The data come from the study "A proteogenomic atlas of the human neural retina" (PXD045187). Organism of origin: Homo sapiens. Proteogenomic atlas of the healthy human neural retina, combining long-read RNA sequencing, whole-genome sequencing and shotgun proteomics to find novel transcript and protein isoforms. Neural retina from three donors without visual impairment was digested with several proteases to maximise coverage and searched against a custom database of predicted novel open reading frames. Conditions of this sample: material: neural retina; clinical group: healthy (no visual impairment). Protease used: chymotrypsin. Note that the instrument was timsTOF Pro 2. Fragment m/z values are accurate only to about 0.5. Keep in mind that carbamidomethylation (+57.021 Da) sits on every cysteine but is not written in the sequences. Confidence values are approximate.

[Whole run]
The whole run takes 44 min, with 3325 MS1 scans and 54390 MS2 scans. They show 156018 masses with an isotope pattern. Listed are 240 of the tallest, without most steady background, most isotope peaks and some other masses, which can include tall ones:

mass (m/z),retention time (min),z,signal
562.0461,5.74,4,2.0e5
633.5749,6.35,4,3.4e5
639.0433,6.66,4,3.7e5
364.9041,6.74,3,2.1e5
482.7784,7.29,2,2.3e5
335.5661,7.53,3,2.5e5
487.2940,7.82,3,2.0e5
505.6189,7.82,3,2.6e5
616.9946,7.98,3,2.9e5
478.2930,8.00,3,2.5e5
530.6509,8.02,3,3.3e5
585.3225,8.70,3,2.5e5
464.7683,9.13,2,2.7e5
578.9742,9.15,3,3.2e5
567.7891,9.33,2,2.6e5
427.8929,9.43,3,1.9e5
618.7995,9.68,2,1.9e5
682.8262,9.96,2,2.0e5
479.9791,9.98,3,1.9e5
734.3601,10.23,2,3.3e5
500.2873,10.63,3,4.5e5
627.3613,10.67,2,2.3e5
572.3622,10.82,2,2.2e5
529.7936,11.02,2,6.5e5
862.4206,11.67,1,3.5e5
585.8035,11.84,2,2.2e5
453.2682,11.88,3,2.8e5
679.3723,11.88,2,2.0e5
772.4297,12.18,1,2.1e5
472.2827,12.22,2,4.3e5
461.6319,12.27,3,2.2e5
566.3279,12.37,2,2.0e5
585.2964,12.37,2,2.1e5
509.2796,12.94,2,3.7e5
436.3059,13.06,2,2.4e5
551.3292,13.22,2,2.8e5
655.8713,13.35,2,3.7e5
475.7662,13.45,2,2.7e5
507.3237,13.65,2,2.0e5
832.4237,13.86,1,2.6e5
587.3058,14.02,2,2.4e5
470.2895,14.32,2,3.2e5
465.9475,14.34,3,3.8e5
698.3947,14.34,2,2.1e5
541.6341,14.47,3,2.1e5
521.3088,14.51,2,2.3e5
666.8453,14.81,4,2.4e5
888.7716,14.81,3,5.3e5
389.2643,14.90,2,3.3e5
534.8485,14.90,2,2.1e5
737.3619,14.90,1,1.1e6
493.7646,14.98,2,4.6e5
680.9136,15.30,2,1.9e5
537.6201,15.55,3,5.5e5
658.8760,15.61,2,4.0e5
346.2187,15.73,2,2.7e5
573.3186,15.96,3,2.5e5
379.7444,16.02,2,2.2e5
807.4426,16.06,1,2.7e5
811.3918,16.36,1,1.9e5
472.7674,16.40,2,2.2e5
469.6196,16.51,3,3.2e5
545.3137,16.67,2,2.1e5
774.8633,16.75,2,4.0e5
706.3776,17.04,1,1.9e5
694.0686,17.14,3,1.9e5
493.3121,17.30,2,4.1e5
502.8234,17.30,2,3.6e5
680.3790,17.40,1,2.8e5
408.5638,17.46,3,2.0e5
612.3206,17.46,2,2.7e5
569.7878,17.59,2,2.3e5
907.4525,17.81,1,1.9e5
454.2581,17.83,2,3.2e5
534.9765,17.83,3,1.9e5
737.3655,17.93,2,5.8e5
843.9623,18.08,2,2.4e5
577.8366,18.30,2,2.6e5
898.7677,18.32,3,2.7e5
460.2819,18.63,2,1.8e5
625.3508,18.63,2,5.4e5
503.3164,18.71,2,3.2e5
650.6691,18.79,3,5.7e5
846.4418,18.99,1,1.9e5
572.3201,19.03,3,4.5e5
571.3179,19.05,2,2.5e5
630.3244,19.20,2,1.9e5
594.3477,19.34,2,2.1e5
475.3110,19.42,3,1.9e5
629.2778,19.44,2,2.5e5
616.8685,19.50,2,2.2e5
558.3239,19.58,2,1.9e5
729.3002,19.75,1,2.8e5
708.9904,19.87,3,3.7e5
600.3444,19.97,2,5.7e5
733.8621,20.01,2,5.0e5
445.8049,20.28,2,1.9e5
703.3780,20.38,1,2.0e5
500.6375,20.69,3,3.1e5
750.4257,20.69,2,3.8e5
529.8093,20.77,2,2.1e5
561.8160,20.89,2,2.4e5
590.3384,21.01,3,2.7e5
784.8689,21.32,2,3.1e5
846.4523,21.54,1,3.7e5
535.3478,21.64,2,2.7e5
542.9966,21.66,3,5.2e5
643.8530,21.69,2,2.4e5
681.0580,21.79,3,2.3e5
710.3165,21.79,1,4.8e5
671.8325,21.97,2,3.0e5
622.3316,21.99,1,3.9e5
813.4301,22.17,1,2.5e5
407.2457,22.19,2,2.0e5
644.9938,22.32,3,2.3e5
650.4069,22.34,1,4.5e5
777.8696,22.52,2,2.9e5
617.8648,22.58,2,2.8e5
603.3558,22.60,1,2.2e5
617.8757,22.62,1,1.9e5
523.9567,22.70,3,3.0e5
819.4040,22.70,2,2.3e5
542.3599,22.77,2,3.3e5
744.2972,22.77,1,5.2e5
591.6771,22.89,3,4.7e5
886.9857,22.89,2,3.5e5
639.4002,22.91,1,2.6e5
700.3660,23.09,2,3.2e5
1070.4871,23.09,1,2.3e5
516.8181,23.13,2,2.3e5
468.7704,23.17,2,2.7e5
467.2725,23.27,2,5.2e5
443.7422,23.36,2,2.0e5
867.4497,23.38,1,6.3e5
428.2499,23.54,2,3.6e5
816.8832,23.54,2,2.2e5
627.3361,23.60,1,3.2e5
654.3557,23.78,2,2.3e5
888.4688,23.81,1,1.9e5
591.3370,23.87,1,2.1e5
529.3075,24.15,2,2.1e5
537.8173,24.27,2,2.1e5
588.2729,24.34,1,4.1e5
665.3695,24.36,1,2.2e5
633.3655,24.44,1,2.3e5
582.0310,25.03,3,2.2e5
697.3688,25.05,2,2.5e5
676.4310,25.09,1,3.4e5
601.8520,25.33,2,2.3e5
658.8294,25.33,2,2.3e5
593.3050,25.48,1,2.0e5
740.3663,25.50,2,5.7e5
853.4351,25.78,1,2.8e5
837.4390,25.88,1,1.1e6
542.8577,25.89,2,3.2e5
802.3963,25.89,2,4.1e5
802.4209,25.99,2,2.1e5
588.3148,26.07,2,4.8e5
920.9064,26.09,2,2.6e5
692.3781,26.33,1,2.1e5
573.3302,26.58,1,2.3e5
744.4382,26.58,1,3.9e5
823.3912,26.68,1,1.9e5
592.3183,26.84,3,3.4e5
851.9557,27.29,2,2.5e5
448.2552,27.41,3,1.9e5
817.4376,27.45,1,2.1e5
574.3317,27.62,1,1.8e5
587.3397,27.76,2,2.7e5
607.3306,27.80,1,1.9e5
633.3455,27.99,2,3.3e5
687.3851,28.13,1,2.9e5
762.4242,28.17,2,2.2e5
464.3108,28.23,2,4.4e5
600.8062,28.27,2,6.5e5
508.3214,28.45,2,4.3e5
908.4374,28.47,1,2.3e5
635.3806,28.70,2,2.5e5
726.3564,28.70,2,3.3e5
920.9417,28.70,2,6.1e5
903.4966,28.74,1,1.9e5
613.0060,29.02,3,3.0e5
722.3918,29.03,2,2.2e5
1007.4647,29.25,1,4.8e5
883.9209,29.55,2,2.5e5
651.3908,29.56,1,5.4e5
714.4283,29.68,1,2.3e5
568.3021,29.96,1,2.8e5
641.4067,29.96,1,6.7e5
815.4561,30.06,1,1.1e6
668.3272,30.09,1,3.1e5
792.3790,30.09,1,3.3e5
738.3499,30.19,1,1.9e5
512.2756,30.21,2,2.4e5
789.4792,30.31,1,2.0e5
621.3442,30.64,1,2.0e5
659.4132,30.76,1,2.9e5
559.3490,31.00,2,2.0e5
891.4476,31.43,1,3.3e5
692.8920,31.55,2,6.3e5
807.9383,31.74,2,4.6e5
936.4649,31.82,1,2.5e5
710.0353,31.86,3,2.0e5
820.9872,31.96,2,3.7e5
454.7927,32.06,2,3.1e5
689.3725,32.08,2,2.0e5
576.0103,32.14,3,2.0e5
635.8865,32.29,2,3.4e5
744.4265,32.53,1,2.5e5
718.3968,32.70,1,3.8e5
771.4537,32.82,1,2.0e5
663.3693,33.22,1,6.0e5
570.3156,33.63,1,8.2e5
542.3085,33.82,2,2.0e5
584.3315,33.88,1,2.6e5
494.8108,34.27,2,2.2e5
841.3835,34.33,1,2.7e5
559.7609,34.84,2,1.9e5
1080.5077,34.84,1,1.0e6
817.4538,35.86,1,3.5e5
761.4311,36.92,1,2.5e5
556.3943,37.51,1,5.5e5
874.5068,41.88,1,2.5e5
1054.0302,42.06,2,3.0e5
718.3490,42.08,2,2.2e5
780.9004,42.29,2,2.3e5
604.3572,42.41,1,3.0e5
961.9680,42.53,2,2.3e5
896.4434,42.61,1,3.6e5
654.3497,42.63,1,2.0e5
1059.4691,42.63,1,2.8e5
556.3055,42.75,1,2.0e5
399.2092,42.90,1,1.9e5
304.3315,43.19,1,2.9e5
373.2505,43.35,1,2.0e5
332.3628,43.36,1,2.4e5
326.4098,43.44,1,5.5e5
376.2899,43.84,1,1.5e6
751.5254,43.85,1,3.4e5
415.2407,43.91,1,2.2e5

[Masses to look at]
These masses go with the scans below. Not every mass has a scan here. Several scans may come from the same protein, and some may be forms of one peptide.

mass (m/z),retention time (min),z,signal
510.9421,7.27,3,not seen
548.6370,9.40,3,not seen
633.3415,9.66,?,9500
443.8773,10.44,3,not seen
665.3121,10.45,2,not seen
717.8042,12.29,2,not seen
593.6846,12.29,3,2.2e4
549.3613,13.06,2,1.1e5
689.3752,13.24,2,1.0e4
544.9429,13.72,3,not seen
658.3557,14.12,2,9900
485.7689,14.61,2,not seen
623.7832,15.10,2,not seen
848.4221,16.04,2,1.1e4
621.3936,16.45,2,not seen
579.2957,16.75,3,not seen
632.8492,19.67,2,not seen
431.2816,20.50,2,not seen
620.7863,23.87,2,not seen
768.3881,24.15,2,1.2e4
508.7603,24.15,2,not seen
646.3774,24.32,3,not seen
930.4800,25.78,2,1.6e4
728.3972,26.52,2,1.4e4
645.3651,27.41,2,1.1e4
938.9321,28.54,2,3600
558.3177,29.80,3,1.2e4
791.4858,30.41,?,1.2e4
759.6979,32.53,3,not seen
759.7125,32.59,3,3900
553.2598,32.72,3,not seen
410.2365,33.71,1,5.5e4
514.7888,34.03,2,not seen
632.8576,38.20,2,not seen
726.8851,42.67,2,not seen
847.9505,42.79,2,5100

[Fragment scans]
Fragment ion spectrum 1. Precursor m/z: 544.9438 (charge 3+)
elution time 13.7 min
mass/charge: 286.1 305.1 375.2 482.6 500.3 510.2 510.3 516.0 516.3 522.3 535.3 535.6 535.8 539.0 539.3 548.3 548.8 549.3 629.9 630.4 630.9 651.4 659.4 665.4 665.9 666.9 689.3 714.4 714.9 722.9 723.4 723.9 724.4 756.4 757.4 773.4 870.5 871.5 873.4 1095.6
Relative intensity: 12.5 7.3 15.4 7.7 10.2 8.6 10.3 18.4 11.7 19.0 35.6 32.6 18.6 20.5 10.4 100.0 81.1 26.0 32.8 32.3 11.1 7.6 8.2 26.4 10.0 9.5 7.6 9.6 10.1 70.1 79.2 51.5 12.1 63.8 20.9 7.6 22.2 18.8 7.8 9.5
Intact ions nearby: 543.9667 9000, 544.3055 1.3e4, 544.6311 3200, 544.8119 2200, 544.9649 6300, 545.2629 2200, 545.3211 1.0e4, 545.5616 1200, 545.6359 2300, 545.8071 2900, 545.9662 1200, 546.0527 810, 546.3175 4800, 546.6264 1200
Annotation: nothing assigned
Potential peptides: unassigned

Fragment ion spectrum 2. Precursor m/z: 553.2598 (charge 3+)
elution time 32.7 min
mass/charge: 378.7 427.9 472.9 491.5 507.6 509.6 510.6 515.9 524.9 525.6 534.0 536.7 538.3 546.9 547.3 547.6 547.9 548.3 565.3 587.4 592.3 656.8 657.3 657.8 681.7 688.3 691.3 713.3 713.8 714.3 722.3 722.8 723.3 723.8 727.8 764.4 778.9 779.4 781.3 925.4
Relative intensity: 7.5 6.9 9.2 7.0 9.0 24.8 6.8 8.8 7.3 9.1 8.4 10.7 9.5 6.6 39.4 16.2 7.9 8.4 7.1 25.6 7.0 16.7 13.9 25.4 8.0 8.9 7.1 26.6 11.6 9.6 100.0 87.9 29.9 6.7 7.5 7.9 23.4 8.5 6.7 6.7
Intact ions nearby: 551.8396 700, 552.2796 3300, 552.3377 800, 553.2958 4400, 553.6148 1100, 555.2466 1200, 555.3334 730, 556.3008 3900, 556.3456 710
Annotation: nothing assigned
Potential peptides: unassigned

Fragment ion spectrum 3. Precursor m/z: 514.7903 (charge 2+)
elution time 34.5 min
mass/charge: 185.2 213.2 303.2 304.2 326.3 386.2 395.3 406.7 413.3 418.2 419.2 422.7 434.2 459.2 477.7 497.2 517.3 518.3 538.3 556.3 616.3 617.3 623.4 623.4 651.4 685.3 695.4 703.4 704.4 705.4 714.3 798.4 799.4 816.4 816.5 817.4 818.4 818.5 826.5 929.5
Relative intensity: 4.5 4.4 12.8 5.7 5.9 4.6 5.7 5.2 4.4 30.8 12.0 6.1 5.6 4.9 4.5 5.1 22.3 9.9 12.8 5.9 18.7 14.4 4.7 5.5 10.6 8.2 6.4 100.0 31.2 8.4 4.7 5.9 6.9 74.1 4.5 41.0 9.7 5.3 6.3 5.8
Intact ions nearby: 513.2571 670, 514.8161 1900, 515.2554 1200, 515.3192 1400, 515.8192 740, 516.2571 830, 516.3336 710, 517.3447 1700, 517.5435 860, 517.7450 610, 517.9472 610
Annotation: 185.2 a2, 213.2 b2, 303.2 y2, 326.3 b3, 395.3 b4-H2O, 413.3 b4, 418.2 y3, 419.2 y3 isotope, 517.3 y4, 518.3 y4 isotope, 616.3 y5, 685.3 y6-H2O, 703.4 y6, 704.4 y6 isotope, 798.4 y7-H2O, 816.4 y7, 929.5 y8
Potential peptides: {"VLLSVVDHF": "near certain, 99%"}

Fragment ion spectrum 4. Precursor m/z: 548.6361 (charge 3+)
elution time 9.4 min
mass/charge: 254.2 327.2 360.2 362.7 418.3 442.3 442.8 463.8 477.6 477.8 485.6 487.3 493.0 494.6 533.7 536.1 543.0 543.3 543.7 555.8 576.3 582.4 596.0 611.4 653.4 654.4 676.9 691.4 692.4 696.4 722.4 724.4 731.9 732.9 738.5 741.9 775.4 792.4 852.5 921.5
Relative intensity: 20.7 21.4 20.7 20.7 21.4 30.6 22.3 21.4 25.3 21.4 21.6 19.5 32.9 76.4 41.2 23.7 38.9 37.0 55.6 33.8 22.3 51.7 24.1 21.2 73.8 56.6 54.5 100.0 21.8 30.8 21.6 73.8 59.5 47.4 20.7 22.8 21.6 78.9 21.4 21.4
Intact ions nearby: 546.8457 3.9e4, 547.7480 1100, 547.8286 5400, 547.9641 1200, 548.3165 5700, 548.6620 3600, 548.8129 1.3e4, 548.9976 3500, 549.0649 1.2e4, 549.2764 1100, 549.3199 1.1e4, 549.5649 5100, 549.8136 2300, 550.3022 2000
Annotation: 327.2 b7++, 362.7 b8++, 477.6 b10++, 487.3 y8-H2O++ or y13+++, 543.0 precursor-H2O+++, 576.3 y4-H2O, 582.4 b6, 653.4 b7, 691.4 y5, 692.4 y5 isotope, 724.4 b8, 731.9 b14++, 775.4 y6-NH3, 792.4 y6, 852.5 b9
Potential peptides: {"LARPGSAAQTPRQKY": "very likely, 90%"}

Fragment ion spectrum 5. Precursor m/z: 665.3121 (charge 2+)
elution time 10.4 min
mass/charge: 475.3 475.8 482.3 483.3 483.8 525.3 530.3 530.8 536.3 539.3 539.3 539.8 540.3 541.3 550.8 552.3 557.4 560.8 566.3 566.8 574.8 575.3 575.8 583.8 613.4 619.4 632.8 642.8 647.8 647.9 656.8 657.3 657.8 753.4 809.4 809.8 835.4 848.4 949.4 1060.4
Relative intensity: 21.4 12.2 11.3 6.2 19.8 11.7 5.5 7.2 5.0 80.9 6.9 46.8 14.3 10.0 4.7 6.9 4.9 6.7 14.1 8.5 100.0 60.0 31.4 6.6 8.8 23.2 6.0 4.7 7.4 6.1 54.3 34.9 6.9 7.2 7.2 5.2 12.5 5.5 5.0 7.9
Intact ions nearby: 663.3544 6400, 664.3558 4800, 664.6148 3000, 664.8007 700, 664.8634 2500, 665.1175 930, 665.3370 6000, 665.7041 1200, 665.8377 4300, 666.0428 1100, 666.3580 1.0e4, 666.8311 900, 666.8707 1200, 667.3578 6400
Annotation: 475.3 b8++, 482.3 b4, 539.3 b9++, 574.8 b10++, 619.4 b5, 835.4 b7, 848.4 y7, 949.4 b8
Potential peptides: {"RLPDHSENQAY": "near certain, 99%"}

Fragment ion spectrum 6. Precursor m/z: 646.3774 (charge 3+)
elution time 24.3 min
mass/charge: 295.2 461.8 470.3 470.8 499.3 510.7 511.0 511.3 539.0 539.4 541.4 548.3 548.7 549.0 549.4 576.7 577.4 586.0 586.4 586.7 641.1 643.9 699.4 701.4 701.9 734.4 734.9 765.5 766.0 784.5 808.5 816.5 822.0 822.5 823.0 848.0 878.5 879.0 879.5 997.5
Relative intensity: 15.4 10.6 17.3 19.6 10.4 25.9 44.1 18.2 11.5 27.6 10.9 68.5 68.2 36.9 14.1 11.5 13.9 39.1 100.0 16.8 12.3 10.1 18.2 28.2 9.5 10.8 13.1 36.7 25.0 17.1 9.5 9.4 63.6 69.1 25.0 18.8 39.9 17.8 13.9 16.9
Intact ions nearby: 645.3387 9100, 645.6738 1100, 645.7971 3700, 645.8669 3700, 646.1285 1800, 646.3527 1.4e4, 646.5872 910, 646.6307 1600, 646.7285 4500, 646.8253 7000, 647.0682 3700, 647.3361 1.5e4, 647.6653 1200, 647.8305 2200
Annotation: 295.2 y2, 461.8 b9-H2O++, 470.3 b4, 470.8 b9++, 499.3 y8++, 541.4 b5, 548.3 b15+++, 586.4 b16+++, 699.4 b7, 701.4 b13++, 734.4 y13++, 765.5 b14++, 822.0 b15++, 848.0 y15++, 878.5 b16++, 997.5 y8
Potential peptides: {"LEKVATGKLPINHQIIY": "near certain, 99%"}

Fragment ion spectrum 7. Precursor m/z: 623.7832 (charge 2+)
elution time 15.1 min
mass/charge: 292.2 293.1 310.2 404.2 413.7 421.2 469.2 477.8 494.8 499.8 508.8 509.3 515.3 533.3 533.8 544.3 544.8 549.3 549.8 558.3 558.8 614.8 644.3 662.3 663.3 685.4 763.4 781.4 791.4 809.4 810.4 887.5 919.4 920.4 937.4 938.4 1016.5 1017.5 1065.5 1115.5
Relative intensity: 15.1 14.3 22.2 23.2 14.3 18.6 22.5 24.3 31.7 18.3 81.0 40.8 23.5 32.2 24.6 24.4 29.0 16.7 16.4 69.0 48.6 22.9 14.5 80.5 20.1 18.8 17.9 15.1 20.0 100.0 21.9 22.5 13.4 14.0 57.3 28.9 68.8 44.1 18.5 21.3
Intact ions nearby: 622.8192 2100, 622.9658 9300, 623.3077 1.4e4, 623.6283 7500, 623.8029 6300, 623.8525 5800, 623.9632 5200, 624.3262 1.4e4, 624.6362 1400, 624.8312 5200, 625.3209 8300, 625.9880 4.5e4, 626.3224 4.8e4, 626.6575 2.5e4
Annotation: 292.2 y2-H2O, 310.2 y2, 404.2 b4, 421.2 y3-NH3, 469.2 b8++, 515.3 b5-H2O, 533.3 b5, 614.8 precursor-H2O++, 644.3 b6-H2O, 662.3 b6, 663.3 b6 isotope, 781.4 a7, 791.4 b7-H2O, 809.4 b7, 810.4 b7 isotope, 919.4 b8-H2O, 920.4 b8-NH3, 937.4 b8, 938.4 b8 isotope, 1065.5 b9
Potential peptides: {"SSTKEEFQQY": "near certain, 99%"}

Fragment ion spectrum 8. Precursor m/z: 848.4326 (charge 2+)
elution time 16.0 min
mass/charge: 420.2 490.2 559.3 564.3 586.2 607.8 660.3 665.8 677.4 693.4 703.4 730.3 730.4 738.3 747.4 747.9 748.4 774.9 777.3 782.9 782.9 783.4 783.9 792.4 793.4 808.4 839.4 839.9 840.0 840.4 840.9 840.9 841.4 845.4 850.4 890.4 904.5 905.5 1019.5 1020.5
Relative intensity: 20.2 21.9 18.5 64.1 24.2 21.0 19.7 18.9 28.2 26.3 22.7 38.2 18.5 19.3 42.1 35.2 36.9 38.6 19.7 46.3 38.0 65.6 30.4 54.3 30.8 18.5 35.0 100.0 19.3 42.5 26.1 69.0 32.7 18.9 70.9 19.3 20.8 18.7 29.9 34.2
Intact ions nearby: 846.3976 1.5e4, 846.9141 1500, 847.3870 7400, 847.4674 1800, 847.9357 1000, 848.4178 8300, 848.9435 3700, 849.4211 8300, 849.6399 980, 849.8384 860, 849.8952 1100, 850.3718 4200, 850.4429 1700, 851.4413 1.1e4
Annotation: 564.3 b5, 660.3 b6-NH3, 677.4 b6, 792.4 b7, 793.4 b7 isotope, 839.4 precursor-H2O++, 904.5 y8, 1019.5 y9
Potential peptides: {"HIQNAIDTEKSQQAL": "very likely, 90%"}

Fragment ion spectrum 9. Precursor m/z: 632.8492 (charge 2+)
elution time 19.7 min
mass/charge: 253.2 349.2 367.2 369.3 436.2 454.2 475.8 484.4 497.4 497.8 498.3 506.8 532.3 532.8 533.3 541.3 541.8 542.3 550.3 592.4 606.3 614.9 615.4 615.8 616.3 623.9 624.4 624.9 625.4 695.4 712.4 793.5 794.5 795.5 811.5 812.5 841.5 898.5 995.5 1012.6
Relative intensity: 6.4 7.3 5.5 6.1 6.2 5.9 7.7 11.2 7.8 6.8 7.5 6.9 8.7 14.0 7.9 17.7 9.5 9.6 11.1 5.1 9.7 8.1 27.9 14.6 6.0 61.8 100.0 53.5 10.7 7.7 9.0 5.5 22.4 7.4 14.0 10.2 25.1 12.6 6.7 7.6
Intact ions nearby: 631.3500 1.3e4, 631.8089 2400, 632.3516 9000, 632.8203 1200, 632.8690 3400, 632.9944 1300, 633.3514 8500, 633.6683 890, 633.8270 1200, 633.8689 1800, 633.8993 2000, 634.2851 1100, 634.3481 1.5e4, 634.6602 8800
Annotation: 253.2 y2, 349.2 y3-H2O, 436.2 y4-H2O, 454.2 y4, 484.4 b4, 550.3 b10++, 623.9 precursor-H2O++, 695.4 b6-NH3, 712.4 b6, 793.5 b7-H2O, 794.5 b7-NH3, 795.5 b7-NH3 isotope, 811.5 b7, 898.5 b8, 995.5 b9-NH3, 1012.6 b9
Potential peptides: {"QKKVLDVSNSF": "near certain, 99%"}

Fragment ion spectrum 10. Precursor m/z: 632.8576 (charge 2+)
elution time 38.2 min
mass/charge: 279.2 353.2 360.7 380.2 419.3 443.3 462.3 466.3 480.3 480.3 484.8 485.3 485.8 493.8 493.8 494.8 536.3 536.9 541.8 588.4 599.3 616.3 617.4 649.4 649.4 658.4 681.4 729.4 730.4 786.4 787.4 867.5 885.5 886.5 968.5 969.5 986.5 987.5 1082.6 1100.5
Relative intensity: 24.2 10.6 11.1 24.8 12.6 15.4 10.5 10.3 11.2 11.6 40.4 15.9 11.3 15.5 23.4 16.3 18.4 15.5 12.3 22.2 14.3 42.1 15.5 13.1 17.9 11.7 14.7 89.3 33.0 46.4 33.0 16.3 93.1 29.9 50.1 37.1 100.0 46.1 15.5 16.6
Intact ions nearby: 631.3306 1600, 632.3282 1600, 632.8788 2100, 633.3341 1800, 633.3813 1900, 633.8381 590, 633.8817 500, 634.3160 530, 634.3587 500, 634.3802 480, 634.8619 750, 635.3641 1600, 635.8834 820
Annotation: 279.2 y2, 380.2 y3, 443.3 b9++, 462.3 y4-NH3, 485.3 b5-H2O, 493.8 b10++, 536.3 y5, 588.4 a6 or y11-H2O++, 599.3 b6-NH3, 616.3 b6, 617.4 b6 isotope, 649.4 y6, 729.4 b7, 730.4 b7 isotope, 786.4 b8, 867.5 b9-H2O, 885.5 b9, 886.5 b9 isotope, 968.5 b10-H2O, 969.5 b10-H2O isotope, 986.5 b10, 987.5 b10 isotope, 1082.6 b11-NH3
Potential peptides: {"AKESSIIGVTLF": "very likely, 90%"}

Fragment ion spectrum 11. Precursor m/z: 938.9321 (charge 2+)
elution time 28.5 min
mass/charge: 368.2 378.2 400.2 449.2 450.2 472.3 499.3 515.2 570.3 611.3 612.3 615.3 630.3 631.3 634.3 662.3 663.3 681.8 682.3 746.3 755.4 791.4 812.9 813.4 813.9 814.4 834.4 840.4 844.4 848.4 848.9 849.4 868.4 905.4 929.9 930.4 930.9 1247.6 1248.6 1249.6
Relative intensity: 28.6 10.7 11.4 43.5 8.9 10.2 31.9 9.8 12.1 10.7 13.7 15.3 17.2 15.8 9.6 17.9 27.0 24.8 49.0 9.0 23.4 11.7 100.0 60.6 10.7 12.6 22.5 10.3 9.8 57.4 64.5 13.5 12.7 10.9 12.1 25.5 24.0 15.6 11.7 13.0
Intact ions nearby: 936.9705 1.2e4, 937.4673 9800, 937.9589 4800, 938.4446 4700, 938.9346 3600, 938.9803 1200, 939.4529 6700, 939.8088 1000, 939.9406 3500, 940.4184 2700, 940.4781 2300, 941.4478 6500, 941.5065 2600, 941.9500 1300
Annotation: 368.2 y3, 400.2 a5, 499.3 b6, 515.2 y4, 612.3 y5-H2O, 630.3 y5, 634.3 a7, 662.3 b7, 755.4 b14++, 791.4 b8, 812.9 b15++, 844.4 y7, 848.4 b16++, 868.4 y15++, 905.4 b9, 929.9 precursor-H2O++, 1247.6 b12, 1248.6 b12 isotope
Potential peptides: {"AAVEGAYENKTIDFDAY": "near certain, 99%"}

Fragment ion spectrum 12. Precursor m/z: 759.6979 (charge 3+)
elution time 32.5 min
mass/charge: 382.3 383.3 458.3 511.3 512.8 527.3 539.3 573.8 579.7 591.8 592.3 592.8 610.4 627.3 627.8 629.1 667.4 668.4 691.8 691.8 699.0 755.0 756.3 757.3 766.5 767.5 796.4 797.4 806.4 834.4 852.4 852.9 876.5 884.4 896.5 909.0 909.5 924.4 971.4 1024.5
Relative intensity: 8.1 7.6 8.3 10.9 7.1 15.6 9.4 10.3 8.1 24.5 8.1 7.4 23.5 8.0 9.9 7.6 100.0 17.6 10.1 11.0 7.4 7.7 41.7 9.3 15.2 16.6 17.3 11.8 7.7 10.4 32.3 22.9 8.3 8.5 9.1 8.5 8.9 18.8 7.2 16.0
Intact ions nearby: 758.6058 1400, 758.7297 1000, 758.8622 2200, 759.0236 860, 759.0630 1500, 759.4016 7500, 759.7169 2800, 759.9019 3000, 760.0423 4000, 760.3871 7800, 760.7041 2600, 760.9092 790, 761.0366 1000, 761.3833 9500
Annotation: 382.3 y3, 511.3 y4, 512.8 y9++, 527.3 b10++, 539.3 y10-H2O++, 591.8 b11++, 610.4 y5, 627.3 b12++, 667.4 y6, 668.4 y6 isotope, 691.8 b13++, 756.3 b14++, 766.5 y7, 796.4 b7, 834.4 b16++, 896.5 a9, 924.4 b9, 1024.5 y9
Potential peptides: {"EHVTSEIGAEEAEEVGVEHLL": "near certain, 99%"}

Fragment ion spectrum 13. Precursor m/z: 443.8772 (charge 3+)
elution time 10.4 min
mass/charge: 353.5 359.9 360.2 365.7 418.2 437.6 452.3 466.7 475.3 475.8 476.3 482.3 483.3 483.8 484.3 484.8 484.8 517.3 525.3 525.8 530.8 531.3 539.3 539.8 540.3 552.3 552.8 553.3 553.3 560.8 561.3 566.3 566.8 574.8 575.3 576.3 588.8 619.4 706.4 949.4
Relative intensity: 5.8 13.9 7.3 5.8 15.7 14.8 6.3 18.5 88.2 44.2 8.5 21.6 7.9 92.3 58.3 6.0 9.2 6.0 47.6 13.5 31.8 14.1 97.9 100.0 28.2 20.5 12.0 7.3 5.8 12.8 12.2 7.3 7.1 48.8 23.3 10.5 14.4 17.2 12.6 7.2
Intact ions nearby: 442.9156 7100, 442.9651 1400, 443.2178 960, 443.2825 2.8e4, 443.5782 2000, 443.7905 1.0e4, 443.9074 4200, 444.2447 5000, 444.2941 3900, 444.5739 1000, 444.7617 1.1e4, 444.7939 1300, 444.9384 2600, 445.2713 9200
Same neutral mass as scan 5, in a different charge state and at about the same time. Recurring here: scan 5's b5, b8, b8++, b9++ and b10++.
Annotation: 418.2 b7++, 475.3 b8++, 482.3 b4 or y8++, 530.8 y9++, 539.3 b9++, 574.8 b10++, 619.4 b5, 706.4 b6, 949.4 b8
Potential peptides: {"RLPDHSENQAY": "near certain, 99%"}

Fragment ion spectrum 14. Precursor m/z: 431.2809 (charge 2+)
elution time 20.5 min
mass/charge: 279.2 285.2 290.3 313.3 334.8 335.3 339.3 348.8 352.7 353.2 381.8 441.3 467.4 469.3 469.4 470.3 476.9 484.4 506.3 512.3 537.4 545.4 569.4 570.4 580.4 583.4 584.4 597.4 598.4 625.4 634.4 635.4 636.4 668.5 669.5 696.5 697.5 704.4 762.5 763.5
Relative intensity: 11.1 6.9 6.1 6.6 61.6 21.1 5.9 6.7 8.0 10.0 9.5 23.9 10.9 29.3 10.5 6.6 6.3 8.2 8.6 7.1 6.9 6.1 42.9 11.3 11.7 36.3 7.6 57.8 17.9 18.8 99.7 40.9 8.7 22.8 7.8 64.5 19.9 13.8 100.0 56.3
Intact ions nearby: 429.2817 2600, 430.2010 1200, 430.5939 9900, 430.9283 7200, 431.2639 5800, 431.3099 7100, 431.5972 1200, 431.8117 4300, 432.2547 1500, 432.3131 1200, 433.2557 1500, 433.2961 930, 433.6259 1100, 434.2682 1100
Annotation: 279.2 y2, 339.3 b3-NH3, 348.8 b7++, 381.8 y7++, 441.3 a4, 469.3 b4, 506.3 y5, 583.4 b6, 584.4 b6 isotope, 634.4 y6, 635.4 y6 isotope, 668.5 a7, 696.5 b7, 697.5 b7 isotope, 762.5 y7, 763.5 y7 isotope
Potential peptides: {"VKKIGGIF": "very likely, 95%"}

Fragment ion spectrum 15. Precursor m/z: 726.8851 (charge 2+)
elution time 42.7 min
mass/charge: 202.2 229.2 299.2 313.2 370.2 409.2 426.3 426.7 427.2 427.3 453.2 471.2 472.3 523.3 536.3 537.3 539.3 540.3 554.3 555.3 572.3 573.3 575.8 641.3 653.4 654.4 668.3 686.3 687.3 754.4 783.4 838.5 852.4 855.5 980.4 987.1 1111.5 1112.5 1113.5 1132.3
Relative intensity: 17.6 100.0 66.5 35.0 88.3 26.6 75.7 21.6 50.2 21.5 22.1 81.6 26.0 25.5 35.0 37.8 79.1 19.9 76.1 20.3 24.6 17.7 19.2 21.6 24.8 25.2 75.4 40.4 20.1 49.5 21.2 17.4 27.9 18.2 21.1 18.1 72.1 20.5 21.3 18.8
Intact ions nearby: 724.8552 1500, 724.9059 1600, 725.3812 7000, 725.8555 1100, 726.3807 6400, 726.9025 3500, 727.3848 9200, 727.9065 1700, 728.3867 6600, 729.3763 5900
Annotation: 229.2 y2, 299.2 b3, 370.2 b4, 453.2 b5-H2O, 471.2 b5, 472.3 b5 isotope, 554.3 b6-H2O, 572.3 b6, 653.4 y6-NH3, 668.3 b7-H2O, 686.3 b7, 687.3 b7 isotope, 783.4 b8, 852.4 b9-H2O, 980.4 b10-H2O, 1111.5 b11, 1112.5 b11 isotope
Potential peptides: {"[+42.0106]-AANATTNPSQLLPL": "near certain, 99%"}

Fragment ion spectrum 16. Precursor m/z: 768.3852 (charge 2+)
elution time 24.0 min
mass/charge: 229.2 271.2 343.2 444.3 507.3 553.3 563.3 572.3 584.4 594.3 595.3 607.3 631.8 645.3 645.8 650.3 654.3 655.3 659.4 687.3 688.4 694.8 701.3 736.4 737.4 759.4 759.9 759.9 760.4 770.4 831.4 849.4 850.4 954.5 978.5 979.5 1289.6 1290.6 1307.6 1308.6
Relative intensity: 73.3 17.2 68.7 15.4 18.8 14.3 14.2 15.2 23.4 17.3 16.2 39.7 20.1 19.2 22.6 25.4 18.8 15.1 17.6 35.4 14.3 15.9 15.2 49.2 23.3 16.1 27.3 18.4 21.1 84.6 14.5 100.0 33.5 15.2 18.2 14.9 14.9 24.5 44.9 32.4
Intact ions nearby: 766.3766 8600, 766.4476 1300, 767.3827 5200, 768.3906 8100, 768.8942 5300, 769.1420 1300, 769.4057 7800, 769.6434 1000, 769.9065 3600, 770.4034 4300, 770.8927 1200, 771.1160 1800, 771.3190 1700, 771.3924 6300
Annotation: 229.2 y2, 343.2 y3, 444.3 b4, 607.3 b5, 654.3 b11++, 659.4 y11-H2O++, 687.3 y6, 688.4 y6 isotope, 736.4 b6, 737.4 b6 isotope, 759.4 precursor-H2O++, 831.4 b7-H2O, 849.4 b7, 850.4 b7 isotope, 978.5 b8, 1289.6 b11-H2O, 1290.6 b11-NH3, 1307.6 b11, 1308.6 b11 isotope
Potential peptides: {"LSKDYEIESQNPL": "near certain, 99%"}

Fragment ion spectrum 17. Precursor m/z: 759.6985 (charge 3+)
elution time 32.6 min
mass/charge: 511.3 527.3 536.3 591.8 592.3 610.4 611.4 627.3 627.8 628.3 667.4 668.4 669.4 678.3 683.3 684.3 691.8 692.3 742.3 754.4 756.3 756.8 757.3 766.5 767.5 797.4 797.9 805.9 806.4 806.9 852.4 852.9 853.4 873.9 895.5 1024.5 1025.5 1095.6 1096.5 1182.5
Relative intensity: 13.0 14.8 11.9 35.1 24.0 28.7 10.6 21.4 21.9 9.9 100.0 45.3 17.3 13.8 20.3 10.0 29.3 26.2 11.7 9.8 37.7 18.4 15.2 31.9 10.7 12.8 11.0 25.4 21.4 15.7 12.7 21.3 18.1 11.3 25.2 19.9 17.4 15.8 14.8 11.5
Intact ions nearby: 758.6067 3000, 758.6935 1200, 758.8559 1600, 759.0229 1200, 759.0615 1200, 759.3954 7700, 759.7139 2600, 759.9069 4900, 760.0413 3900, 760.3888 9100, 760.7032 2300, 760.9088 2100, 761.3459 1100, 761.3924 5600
Same precursor as scan 12 and at about the same time. Recurring here: that scan's b12++, b13++, b14++, y4, y5, y6, y7 and y9.
Annotation: 511.3 y4, 527.3 b10++, 536.3 b5-H2O, 591.8 b11++, 610.4 y5, 611.4 y5 isotope, 627.3 b12++, 667.4 y6, 668.4 y6 isotope, 683.3 b6, 684.3 b6 isotope, 691.8 b13++, 756.3 b14++, 766.5 y7, 767.5 y7 isotope, 797.9 y15++, 805.9 b15++, 853.4 b8, 895.5 y8, 1024.5 y9, 1095.6 y10, 1182.5 b11
Potential peptides: {"EHVTSEIGAEEAEEVGVEHLL": "near certain, 99%"}

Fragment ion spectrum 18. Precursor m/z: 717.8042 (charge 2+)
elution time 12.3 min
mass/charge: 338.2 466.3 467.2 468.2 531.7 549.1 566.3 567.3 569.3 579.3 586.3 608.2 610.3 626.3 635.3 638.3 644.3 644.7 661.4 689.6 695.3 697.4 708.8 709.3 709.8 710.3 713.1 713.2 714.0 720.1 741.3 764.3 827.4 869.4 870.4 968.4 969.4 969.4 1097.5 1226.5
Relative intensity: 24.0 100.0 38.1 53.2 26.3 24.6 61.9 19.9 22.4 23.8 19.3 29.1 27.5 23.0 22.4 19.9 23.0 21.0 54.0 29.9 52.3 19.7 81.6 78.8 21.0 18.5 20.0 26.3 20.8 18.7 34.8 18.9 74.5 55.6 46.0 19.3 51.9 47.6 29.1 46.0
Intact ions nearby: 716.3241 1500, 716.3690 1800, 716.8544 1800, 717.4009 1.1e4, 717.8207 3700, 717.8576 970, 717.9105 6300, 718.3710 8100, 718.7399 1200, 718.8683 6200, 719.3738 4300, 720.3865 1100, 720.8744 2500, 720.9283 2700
Annotation: 338.2 b3, 466.3 y4, 566.3 b5, 567.3 b5 isotope, 635.3 b11++, 708.8 precursor-H2O++, 741.3 y6, 869.4 y7, 968.4 y8, 969.4 b8, 1097.5 y9, 1226.5 y10
Potential peptides: {"HAEEVQCDGRSF": "near certain, 99%"}

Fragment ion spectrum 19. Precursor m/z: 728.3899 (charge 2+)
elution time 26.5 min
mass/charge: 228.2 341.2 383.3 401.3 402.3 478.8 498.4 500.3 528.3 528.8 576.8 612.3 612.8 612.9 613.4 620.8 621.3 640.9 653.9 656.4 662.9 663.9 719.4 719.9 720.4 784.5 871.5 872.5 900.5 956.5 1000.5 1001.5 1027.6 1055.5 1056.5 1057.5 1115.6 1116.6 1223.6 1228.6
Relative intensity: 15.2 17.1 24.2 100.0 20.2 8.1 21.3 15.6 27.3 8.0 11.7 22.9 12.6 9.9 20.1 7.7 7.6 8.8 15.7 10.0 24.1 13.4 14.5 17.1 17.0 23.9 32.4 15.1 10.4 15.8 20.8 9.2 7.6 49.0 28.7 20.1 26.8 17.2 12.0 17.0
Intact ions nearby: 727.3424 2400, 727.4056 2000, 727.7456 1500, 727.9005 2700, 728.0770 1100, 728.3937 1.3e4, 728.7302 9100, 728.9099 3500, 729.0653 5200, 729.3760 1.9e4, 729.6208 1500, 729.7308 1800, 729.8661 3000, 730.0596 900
Annotation: 228.2 b2, 341.2 b3, 383.3 y4-H2O, 401.3 y4, 402.3 y4 isotope, 478.8 b8++, 500.3 y5, 528.3 b9++, 576.8 b10++, 612.3 b11++, 656.4 y6, 662.9 b12++ or y12-H2O++, 719.4 precursor-H2O++, 784.5 y7, 871.5 y8, 872.5 y8 isotope, 956.5 b8, 1000.5 y9, 1001.5 y9 isotope, 1027.6 a9, 1055.5 b9, 1056.5 b9 isotope, 1115.6 y10, 1116.6 y10 isotope, 1223.6 b11, 1228.6 y11
Potential peptides: {"LNIDESQRVPATL": "near certain, 99%"}

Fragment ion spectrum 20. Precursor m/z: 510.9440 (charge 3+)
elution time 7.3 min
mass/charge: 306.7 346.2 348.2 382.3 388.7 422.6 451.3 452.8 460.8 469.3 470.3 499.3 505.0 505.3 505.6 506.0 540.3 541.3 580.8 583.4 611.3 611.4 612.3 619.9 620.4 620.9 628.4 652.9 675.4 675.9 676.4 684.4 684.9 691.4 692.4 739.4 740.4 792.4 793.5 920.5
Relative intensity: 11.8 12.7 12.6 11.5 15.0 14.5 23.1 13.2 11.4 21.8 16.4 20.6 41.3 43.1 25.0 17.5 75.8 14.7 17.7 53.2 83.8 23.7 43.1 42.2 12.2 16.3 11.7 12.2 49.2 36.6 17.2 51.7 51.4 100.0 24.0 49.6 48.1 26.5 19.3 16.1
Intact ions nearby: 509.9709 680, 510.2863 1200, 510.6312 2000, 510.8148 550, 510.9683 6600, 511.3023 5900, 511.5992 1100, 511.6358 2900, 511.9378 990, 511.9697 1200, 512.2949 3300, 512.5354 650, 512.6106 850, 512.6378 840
Relative to scan 4, the neutral mass is about 113.08 Da lighter. The peaks in common include that scan's y5 and y6. Shifted by that mass, divided by the ion's charge: scan 4's b7 to 540.3 (b6 here), b9 to 739.4 (b8 here), b14++ to 675.4 (b13++ here).
Annotation: 346.2 y5++, 382.3 b4, 451.3 b5-H2O, 469.3 b5 or b10++, 505.3 precursor-H2O+++, 540.3 b6, 541.3 b6 isotope, 611.3 b7 or b12++, 675.4 b13++, 691.4 y5, 692.4 y5 isotope, 739.4 b8, 792.4 y6, 920.5 y7
Potential peptides: {"ARPGSAAQTPRQKY": "near certain, 99%"}

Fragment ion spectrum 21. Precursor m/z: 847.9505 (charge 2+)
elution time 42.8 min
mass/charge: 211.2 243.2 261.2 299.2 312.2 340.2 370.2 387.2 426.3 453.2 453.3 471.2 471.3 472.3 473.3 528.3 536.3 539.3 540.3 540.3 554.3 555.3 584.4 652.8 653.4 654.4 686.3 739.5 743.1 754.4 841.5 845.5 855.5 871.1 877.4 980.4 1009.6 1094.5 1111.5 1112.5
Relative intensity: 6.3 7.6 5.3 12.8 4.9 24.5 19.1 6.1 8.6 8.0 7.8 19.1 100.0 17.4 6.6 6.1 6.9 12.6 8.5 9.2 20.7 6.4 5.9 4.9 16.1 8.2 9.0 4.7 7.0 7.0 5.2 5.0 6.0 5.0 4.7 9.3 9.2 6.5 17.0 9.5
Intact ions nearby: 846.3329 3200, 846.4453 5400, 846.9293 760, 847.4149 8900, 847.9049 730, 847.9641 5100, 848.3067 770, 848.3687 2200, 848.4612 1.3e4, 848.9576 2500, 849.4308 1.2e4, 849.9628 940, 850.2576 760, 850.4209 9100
Against scan 15, this peptide measures about 242.13 Da heavier. Shared peaks include that scan's b3, b4, b7 and b11. Moved by the same mass: that scan's y2 to 471.3 (y4 here).
Annotation: 243.2 y2-H2O, 261.2 y2, 299.2 b3, 370.2 b4, 453.2 b5-H2O, 471.3 y4, 472.3 y4 isotope, 554.3 b6-H2O, 584.4 y5, 686.3 b7, 980.4 b10-H2O, 1009.6 y9, 1094.5 b11-NH3, 1111.5 b11, 1112.5 b11 isotope
Potential peptides: {"[+42.0106]-AANATTNPSQLLPLEL": "very likely, 90%"}

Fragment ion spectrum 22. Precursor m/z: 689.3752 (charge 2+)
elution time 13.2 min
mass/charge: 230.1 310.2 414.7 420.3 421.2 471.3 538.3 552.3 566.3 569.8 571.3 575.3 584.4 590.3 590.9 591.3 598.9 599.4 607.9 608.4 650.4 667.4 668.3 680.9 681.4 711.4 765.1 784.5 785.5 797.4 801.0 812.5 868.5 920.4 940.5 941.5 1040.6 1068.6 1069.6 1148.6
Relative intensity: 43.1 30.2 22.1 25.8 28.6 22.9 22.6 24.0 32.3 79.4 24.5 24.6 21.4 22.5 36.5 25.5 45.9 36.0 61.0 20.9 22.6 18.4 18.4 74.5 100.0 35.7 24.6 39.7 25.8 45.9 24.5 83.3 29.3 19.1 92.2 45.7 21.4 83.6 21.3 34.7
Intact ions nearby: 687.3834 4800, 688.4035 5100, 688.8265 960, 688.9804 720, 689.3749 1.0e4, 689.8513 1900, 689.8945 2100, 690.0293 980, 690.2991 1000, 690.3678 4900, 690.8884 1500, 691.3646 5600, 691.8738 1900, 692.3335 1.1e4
Annotation: 230.1 b2, 310.2 y2, 420.3 y3-H2O, 421.2 y3-NH3, 566.3 y4, 584.4 b5, 598.9 b10++, 812.5 b7, 940.5 b8, 941.5 b8 isotope, 1040.6 a9, 1068.6 b9, 1069.6 b9 isotope, 1148.6 y9
Potential peptides: {"TQVVREVQQKY": "near certain, 99%"}

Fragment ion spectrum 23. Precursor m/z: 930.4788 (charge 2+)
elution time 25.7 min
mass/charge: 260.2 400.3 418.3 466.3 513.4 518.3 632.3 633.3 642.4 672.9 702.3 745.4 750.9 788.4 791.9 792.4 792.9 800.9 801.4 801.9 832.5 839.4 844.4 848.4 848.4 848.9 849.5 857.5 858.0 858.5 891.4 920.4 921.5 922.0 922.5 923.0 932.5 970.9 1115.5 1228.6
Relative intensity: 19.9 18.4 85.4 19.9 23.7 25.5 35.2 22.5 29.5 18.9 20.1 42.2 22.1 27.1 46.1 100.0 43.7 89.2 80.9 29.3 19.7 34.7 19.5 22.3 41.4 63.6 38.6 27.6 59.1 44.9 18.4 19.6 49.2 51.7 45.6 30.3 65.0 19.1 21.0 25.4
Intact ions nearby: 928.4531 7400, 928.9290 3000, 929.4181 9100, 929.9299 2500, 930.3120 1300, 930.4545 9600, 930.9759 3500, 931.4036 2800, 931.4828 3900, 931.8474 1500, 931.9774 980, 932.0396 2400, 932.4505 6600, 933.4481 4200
Annotation: 260.2 y2, 400.3 b4, 418.3 y4, 513.4 b5, 632.3 y6, 642.4 b6, 745.4 y7, 800.9 b15++, 832.5 y8, 857.5 b16++, 921.5 precursor-H2O++, 1115.5 b10, 1228.6 b11
Potential peptides: {"ISKALEEEQSLDVGTIQ": "near certain, 99%"}

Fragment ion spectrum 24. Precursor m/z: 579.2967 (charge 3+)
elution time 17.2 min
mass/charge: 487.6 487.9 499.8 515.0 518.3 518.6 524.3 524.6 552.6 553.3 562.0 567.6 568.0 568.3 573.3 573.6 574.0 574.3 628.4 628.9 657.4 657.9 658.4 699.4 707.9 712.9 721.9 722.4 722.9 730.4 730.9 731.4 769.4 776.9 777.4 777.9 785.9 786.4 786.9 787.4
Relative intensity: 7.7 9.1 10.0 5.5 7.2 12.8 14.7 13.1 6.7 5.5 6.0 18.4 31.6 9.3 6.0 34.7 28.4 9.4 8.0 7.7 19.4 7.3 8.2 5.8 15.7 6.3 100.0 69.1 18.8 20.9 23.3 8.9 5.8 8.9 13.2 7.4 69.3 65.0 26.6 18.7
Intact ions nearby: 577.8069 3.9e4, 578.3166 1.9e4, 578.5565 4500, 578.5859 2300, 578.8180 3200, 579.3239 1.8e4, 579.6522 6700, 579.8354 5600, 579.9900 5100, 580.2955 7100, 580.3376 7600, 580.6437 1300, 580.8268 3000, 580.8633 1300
Annotation: 499.8 b8++, 573.6 precursor-H2O+++, 628.4 b5, 628.9 b10++, 657.4 b11++, 721.9 b12++, 785.9 b13++
Potential peptides: {"KEIEKKLEEEGEQF": "very likely, 90%"}

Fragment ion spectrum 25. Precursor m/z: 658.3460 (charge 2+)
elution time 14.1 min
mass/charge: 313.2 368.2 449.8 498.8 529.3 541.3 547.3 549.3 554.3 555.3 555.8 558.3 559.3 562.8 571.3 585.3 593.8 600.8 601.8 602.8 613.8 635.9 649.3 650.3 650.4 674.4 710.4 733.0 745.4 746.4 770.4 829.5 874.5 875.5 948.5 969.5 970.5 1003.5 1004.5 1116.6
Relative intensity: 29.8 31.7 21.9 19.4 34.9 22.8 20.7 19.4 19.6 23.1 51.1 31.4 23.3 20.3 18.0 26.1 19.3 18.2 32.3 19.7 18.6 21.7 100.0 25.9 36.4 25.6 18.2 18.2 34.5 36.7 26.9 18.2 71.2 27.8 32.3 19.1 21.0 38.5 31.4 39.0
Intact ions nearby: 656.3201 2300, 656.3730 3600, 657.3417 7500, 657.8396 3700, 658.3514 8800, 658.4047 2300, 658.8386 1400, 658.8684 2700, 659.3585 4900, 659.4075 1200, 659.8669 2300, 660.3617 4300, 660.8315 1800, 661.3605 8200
Annotation: 313.2 b3, 449.8 b8++, 554.3 b5-NH3, 571.3 b5, 585.3 b11++, 613.8 y11-H2O++, 649.3 precursor-H2O++, 674.4 y6, 745.4 y7, 770.4 b7, 874.5 y8, 875.5 y8 isotope, 969.5 b9, 1003.5 y9, 1004.5 y9 isotope, 1116.6 y10
Potential peptides: {"AQLEEAKQASIQ": "near certain, 99%"}

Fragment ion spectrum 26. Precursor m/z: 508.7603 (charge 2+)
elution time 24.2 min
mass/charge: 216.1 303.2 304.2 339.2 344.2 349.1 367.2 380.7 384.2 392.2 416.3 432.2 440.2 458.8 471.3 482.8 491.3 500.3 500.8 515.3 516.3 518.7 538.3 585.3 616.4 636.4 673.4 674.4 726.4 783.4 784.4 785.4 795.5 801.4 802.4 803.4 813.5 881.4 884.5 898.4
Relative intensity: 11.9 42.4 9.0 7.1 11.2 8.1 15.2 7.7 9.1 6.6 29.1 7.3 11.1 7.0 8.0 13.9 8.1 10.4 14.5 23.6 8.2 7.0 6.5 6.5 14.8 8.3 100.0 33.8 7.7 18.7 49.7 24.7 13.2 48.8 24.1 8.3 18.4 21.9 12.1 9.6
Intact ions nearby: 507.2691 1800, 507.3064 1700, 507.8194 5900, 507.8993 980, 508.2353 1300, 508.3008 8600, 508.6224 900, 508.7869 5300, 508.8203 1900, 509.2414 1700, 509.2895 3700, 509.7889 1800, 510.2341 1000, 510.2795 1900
Annotation: 216.1 b2, 303.2 y2, 344.2 b3, 384.2 b4-NH3, 392.2 y7-H2O++, 416.3 y3, 515.3 y4, 516.3 y4 isotope, 616.4 y5, 673.4 y6, 674.4 y6 isotope, 783.4 y7-H2O, 784.4 y7-NH3, 785.4 y7-NH3 isotope, 801.4 y7, 802.4 y7 isotope, 898.4 y8-NH3
Potential peptides: {"TNQGTVIHF": "near certain, 99%"}

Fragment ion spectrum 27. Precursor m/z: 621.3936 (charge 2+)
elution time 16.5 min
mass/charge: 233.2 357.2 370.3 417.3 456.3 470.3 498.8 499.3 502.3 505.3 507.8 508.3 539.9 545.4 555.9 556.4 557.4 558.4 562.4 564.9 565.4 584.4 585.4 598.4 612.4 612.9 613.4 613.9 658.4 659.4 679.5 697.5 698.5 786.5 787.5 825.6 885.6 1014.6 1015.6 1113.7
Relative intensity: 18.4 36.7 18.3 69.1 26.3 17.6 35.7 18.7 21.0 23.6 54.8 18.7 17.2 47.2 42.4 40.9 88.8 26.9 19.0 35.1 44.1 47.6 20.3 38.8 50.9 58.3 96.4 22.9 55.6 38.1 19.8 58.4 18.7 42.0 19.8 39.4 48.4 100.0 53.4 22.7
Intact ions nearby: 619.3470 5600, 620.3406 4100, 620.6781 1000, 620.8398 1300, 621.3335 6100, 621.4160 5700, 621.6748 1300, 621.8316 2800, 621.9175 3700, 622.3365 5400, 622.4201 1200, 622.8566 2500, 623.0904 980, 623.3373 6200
Annotation: 233.2 y2, 357.2 b3, 417.3 y4, 456.3 b4, 505.3 b9++, 507.8 y9++, 545.4 y5, 555.9 b10++, 557.4 y10++, 584.4 b5, 585.4 b5 isotope, 612.4 precursor-H2O++, 658.4 y6, 679.5 b6-H2O, 697.5 b6, 698.5 b6 isotope, 786.5 y7, 787.5 y7 isotope, 825.6 b7, 885.6 y8, 1014.6 y9, 1015.6 y9 isotope, 1113.7 y10
Potential peptides: {"KVEVKIKPSTL": "near certain, 99%"}

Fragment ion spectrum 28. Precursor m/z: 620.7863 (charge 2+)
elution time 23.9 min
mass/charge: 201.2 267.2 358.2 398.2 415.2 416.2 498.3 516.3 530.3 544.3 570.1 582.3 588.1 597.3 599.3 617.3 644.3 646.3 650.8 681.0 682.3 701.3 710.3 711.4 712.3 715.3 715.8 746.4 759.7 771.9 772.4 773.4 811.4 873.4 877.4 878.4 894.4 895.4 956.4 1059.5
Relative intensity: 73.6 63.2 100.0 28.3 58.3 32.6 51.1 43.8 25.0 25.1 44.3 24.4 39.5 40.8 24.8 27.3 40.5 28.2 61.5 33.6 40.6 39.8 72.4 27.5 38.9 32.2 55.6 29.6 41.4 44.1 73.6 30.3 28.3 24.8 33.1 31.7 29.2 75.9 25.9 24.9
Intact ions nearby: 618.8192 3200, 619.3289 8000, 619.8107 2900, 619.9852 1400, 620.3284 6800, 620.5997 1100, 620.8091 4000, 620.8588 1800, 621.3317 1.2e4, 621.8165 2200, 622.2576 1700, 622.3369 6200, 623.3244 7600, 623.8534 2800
Annotation: 201.2 a2, 267.2 y2, 358.2 b3, 498.3 b5-H2O, 516.3 b5, 597.3 y5, 644.3 b6, 772.4 b7, 773.4 b7 isotope, 873.4 b8, 956.4 b9-H2O
Potential peptides: {"DIETGQQTTTF": "near certain, 99%"}

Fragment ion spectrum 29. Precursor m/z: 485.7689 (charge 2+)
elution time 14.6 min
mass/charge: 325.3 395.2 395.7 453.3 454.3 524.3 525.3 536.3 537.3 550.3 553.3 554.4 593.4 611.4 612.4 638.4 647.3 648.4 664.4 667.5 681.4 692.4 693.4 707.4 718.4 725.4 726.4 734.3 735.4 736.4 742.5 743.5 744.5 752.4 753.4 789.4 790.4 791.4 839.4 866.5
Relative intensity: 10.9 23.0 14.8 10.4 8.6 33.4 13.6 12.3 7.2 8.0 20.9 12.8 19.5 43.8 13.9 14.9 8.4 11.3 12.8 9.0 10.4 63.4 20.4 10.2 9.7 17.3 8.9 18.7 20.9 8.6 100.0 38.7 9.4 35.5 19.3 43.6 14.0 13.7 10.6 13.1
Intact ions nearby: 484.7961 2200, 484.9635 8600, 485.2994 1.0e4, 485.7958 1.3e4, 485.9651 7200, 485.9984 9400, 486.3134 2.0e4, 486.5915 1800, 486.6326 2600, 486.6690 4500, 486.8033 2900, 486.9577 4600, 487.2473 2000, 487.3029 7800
Annotation: 536.3 b5-NH3, 553.3 b5, 664.4 b6-NH3, 681.4 b6, 725.4 y7-NH3, 726.4 y7-NH3 isotope, 734.3 b7-H2O, 735.4 b7-NH3, 736.4 b7-NH3 isotope, 742.5 y7, 743.5 y7 isotope, 752.4 b7, 753.4 b7 isotope, 839.4 b8
Potential peptides: {"NNPKVQASL": "near certain, 99%"}

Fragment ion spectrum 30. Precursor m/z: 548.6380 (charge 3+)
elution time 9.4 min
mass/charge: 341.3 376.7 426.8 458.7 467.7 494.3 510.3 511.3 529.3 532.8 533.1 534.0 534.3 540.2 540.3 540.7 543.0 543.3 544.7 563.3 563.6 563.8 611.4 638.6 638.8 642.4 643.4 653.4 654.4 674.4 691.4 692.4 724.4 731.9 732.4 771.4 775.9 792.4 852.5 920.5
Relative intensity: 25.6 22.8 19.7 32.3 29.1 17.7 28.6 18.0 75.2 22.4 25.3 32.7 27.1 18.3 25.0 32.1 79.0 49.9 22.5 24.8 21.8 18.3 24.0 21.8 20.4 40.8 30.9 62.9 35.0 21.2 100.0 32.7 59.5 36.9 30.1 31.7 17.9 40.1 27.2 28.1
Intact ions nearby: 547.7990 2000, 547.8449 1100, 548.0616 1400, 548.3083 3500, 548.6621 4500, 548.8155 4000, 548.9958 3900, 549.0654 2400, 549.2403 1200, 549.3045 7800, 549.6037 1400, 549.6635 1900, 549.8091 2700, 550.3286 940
The same precursor as scan 4 and at about the same time. The peaks in common include scan 4's b7, b8, b9, b14++, y5 and y6.
Annotation: 341.3 b3, 426.8 b9++, 543.0 precursor-H2O+++, 653.4 b7, 654.4 b7 isotope, 674.4 y5-NH3, 691.4 y5, 692.4 y5 isotope, 724.4 b8, 731.9 b14++, 792.4 y6, 852.5 b9, 920.5 y7
Potential peptides: {"LARPGSAAQTPRQKY": "very likely, 90%"}

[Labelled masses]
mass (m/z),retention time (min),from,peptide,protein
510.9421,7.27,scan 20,ARPGSAAQTPRQKY,CRMP1
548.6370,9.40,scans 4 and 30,LARPGSAAQTPRQKY,CRMP1
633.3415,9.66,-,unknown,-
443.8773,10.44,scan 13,RLPDHSENQAY,IMPG1
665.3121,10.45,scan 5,RLPDHSENQAY,IMPG1
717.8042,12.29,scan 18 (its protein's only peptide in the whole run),HAEEVQCDGRSF,CSRP2 (rests on one peptide)
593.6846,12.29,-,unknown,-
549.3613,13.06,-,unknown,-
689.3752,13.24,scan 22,TQVVREVQQKY,ARHGAP1
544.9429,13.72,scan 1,unknown,-
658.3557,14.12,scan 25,AQLEEAKQASIQ,ATP5PB
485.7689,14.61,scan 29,NNPKVQASL,BTF3 (or a close relative)
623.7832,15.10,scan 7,SSTKEEFQQY,CRYZ
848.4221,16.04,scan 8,HIQNAIDTEKSQQAL,ATP5PB
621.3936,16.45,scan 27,KVEVKIKPSTL,CNRIP1
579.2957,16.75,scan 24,KEIEKKLEEEGEQF,SCP2
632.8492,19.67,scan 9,QKKVLDVSNSF,PSMD7
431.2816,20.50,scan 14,VKKIGGIF,SCP2
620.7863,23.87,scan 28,DIETGQQTTTF,GNB1
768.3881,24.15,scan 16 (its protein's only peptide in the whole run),LSKDYEIESQNPL,NUFIP2 (rests on one peptide)
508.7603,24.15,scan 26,TNQGTVIHF,BTF3
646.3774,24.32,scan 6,LEKVATGKLPINHQIIY,PSMD7
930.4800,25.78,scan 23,ISKALEEEQSLDVGTIQ,IMPG1
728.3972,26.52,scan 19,LNIDESQRVPATL,ARHGAP1
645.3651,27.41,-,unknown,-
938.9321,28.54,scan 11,AAVEGAYENKTIDFDAY,CRMP1
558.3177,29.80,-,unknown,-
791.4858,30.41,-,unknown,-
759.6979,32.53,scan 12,EHVTSEIGAEEAEEVGVEHLL,PSMD7
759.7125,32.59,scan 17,EHVTSEIGAEEAEEVGVEHLL,PSMD7
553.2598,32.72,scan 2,unknown,-
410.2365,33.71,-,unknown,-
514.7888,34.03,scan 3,VLLSVVDHF,PSMD7
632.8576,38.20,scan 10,AKESSIIGVTLF,CRYZ
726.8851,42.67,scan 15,[+42.0106]-AANATTNPSQLLPL,LSM5
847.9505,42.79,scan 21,[+42.0106]-AANATTNPSQLLPLEL,LSM5

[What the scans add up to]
- Scans 3, 6, 9, 12 and 17: 4 peptides of 26S proteasome non-ATPase regulatory subunit 7 (PSMD7, P51665). These scans cover residues 15-23, 44-54, 156-176 and 212-228 of its 324 residues.
- Scans 4, 11, 20 and 30: 3 peptides of Isoform LCRMP-1 of Dihydropyrimidinase-related protein 1 (CRMP1, Q14194-2). These scans cover residues 18-32 and 37-53 of its 686 residues.
- Scans 5, 13 and 23: 2 peptides of Interphotoreceptor matrix proteoglycan 1 (IMPG1, Q17R60). These scans cover residues 359-375 and 748-758 of its 797 residues.
- Scans 7 and 10: 2 peptides of Quinone oxidoreductase (CRYZ, Q08257). These scans cover residues 261-282 of its 329 residues.
- Scans 8 and 25: 2 peptides of ATP synthase peripheral stalk subunit b, mitochondrial (ATP5PB, P24539). These scans cover residues 133-159 of its 256 residues.
- Scans 14 and 24: 2 peptides of Sterol carrier protein 2 (SCP2, P22307). These scans cover residues 438-459 of its 547 residues.
- Scans 15 and 21: 2 peptides of U6 snRNA-associated Sm-like protein LSm5 (LSM5, Q9Y4Y9). These scans cover residues 2-17 of its 91 residues.
- Scans 19 and 22: 2 peptides of Rho GTPase-activating protein 1 (ARHGAP1, Q07960). These scans cover residues 287-297 and 342-354 of its 439 residues.
- Scans 26 and 29: 2 peptides of Transcription factor BTF3 (BTF3, P20290). These scans cover residues 110-127 of its 206 residues. 1 of the peptides could also come from a close relative.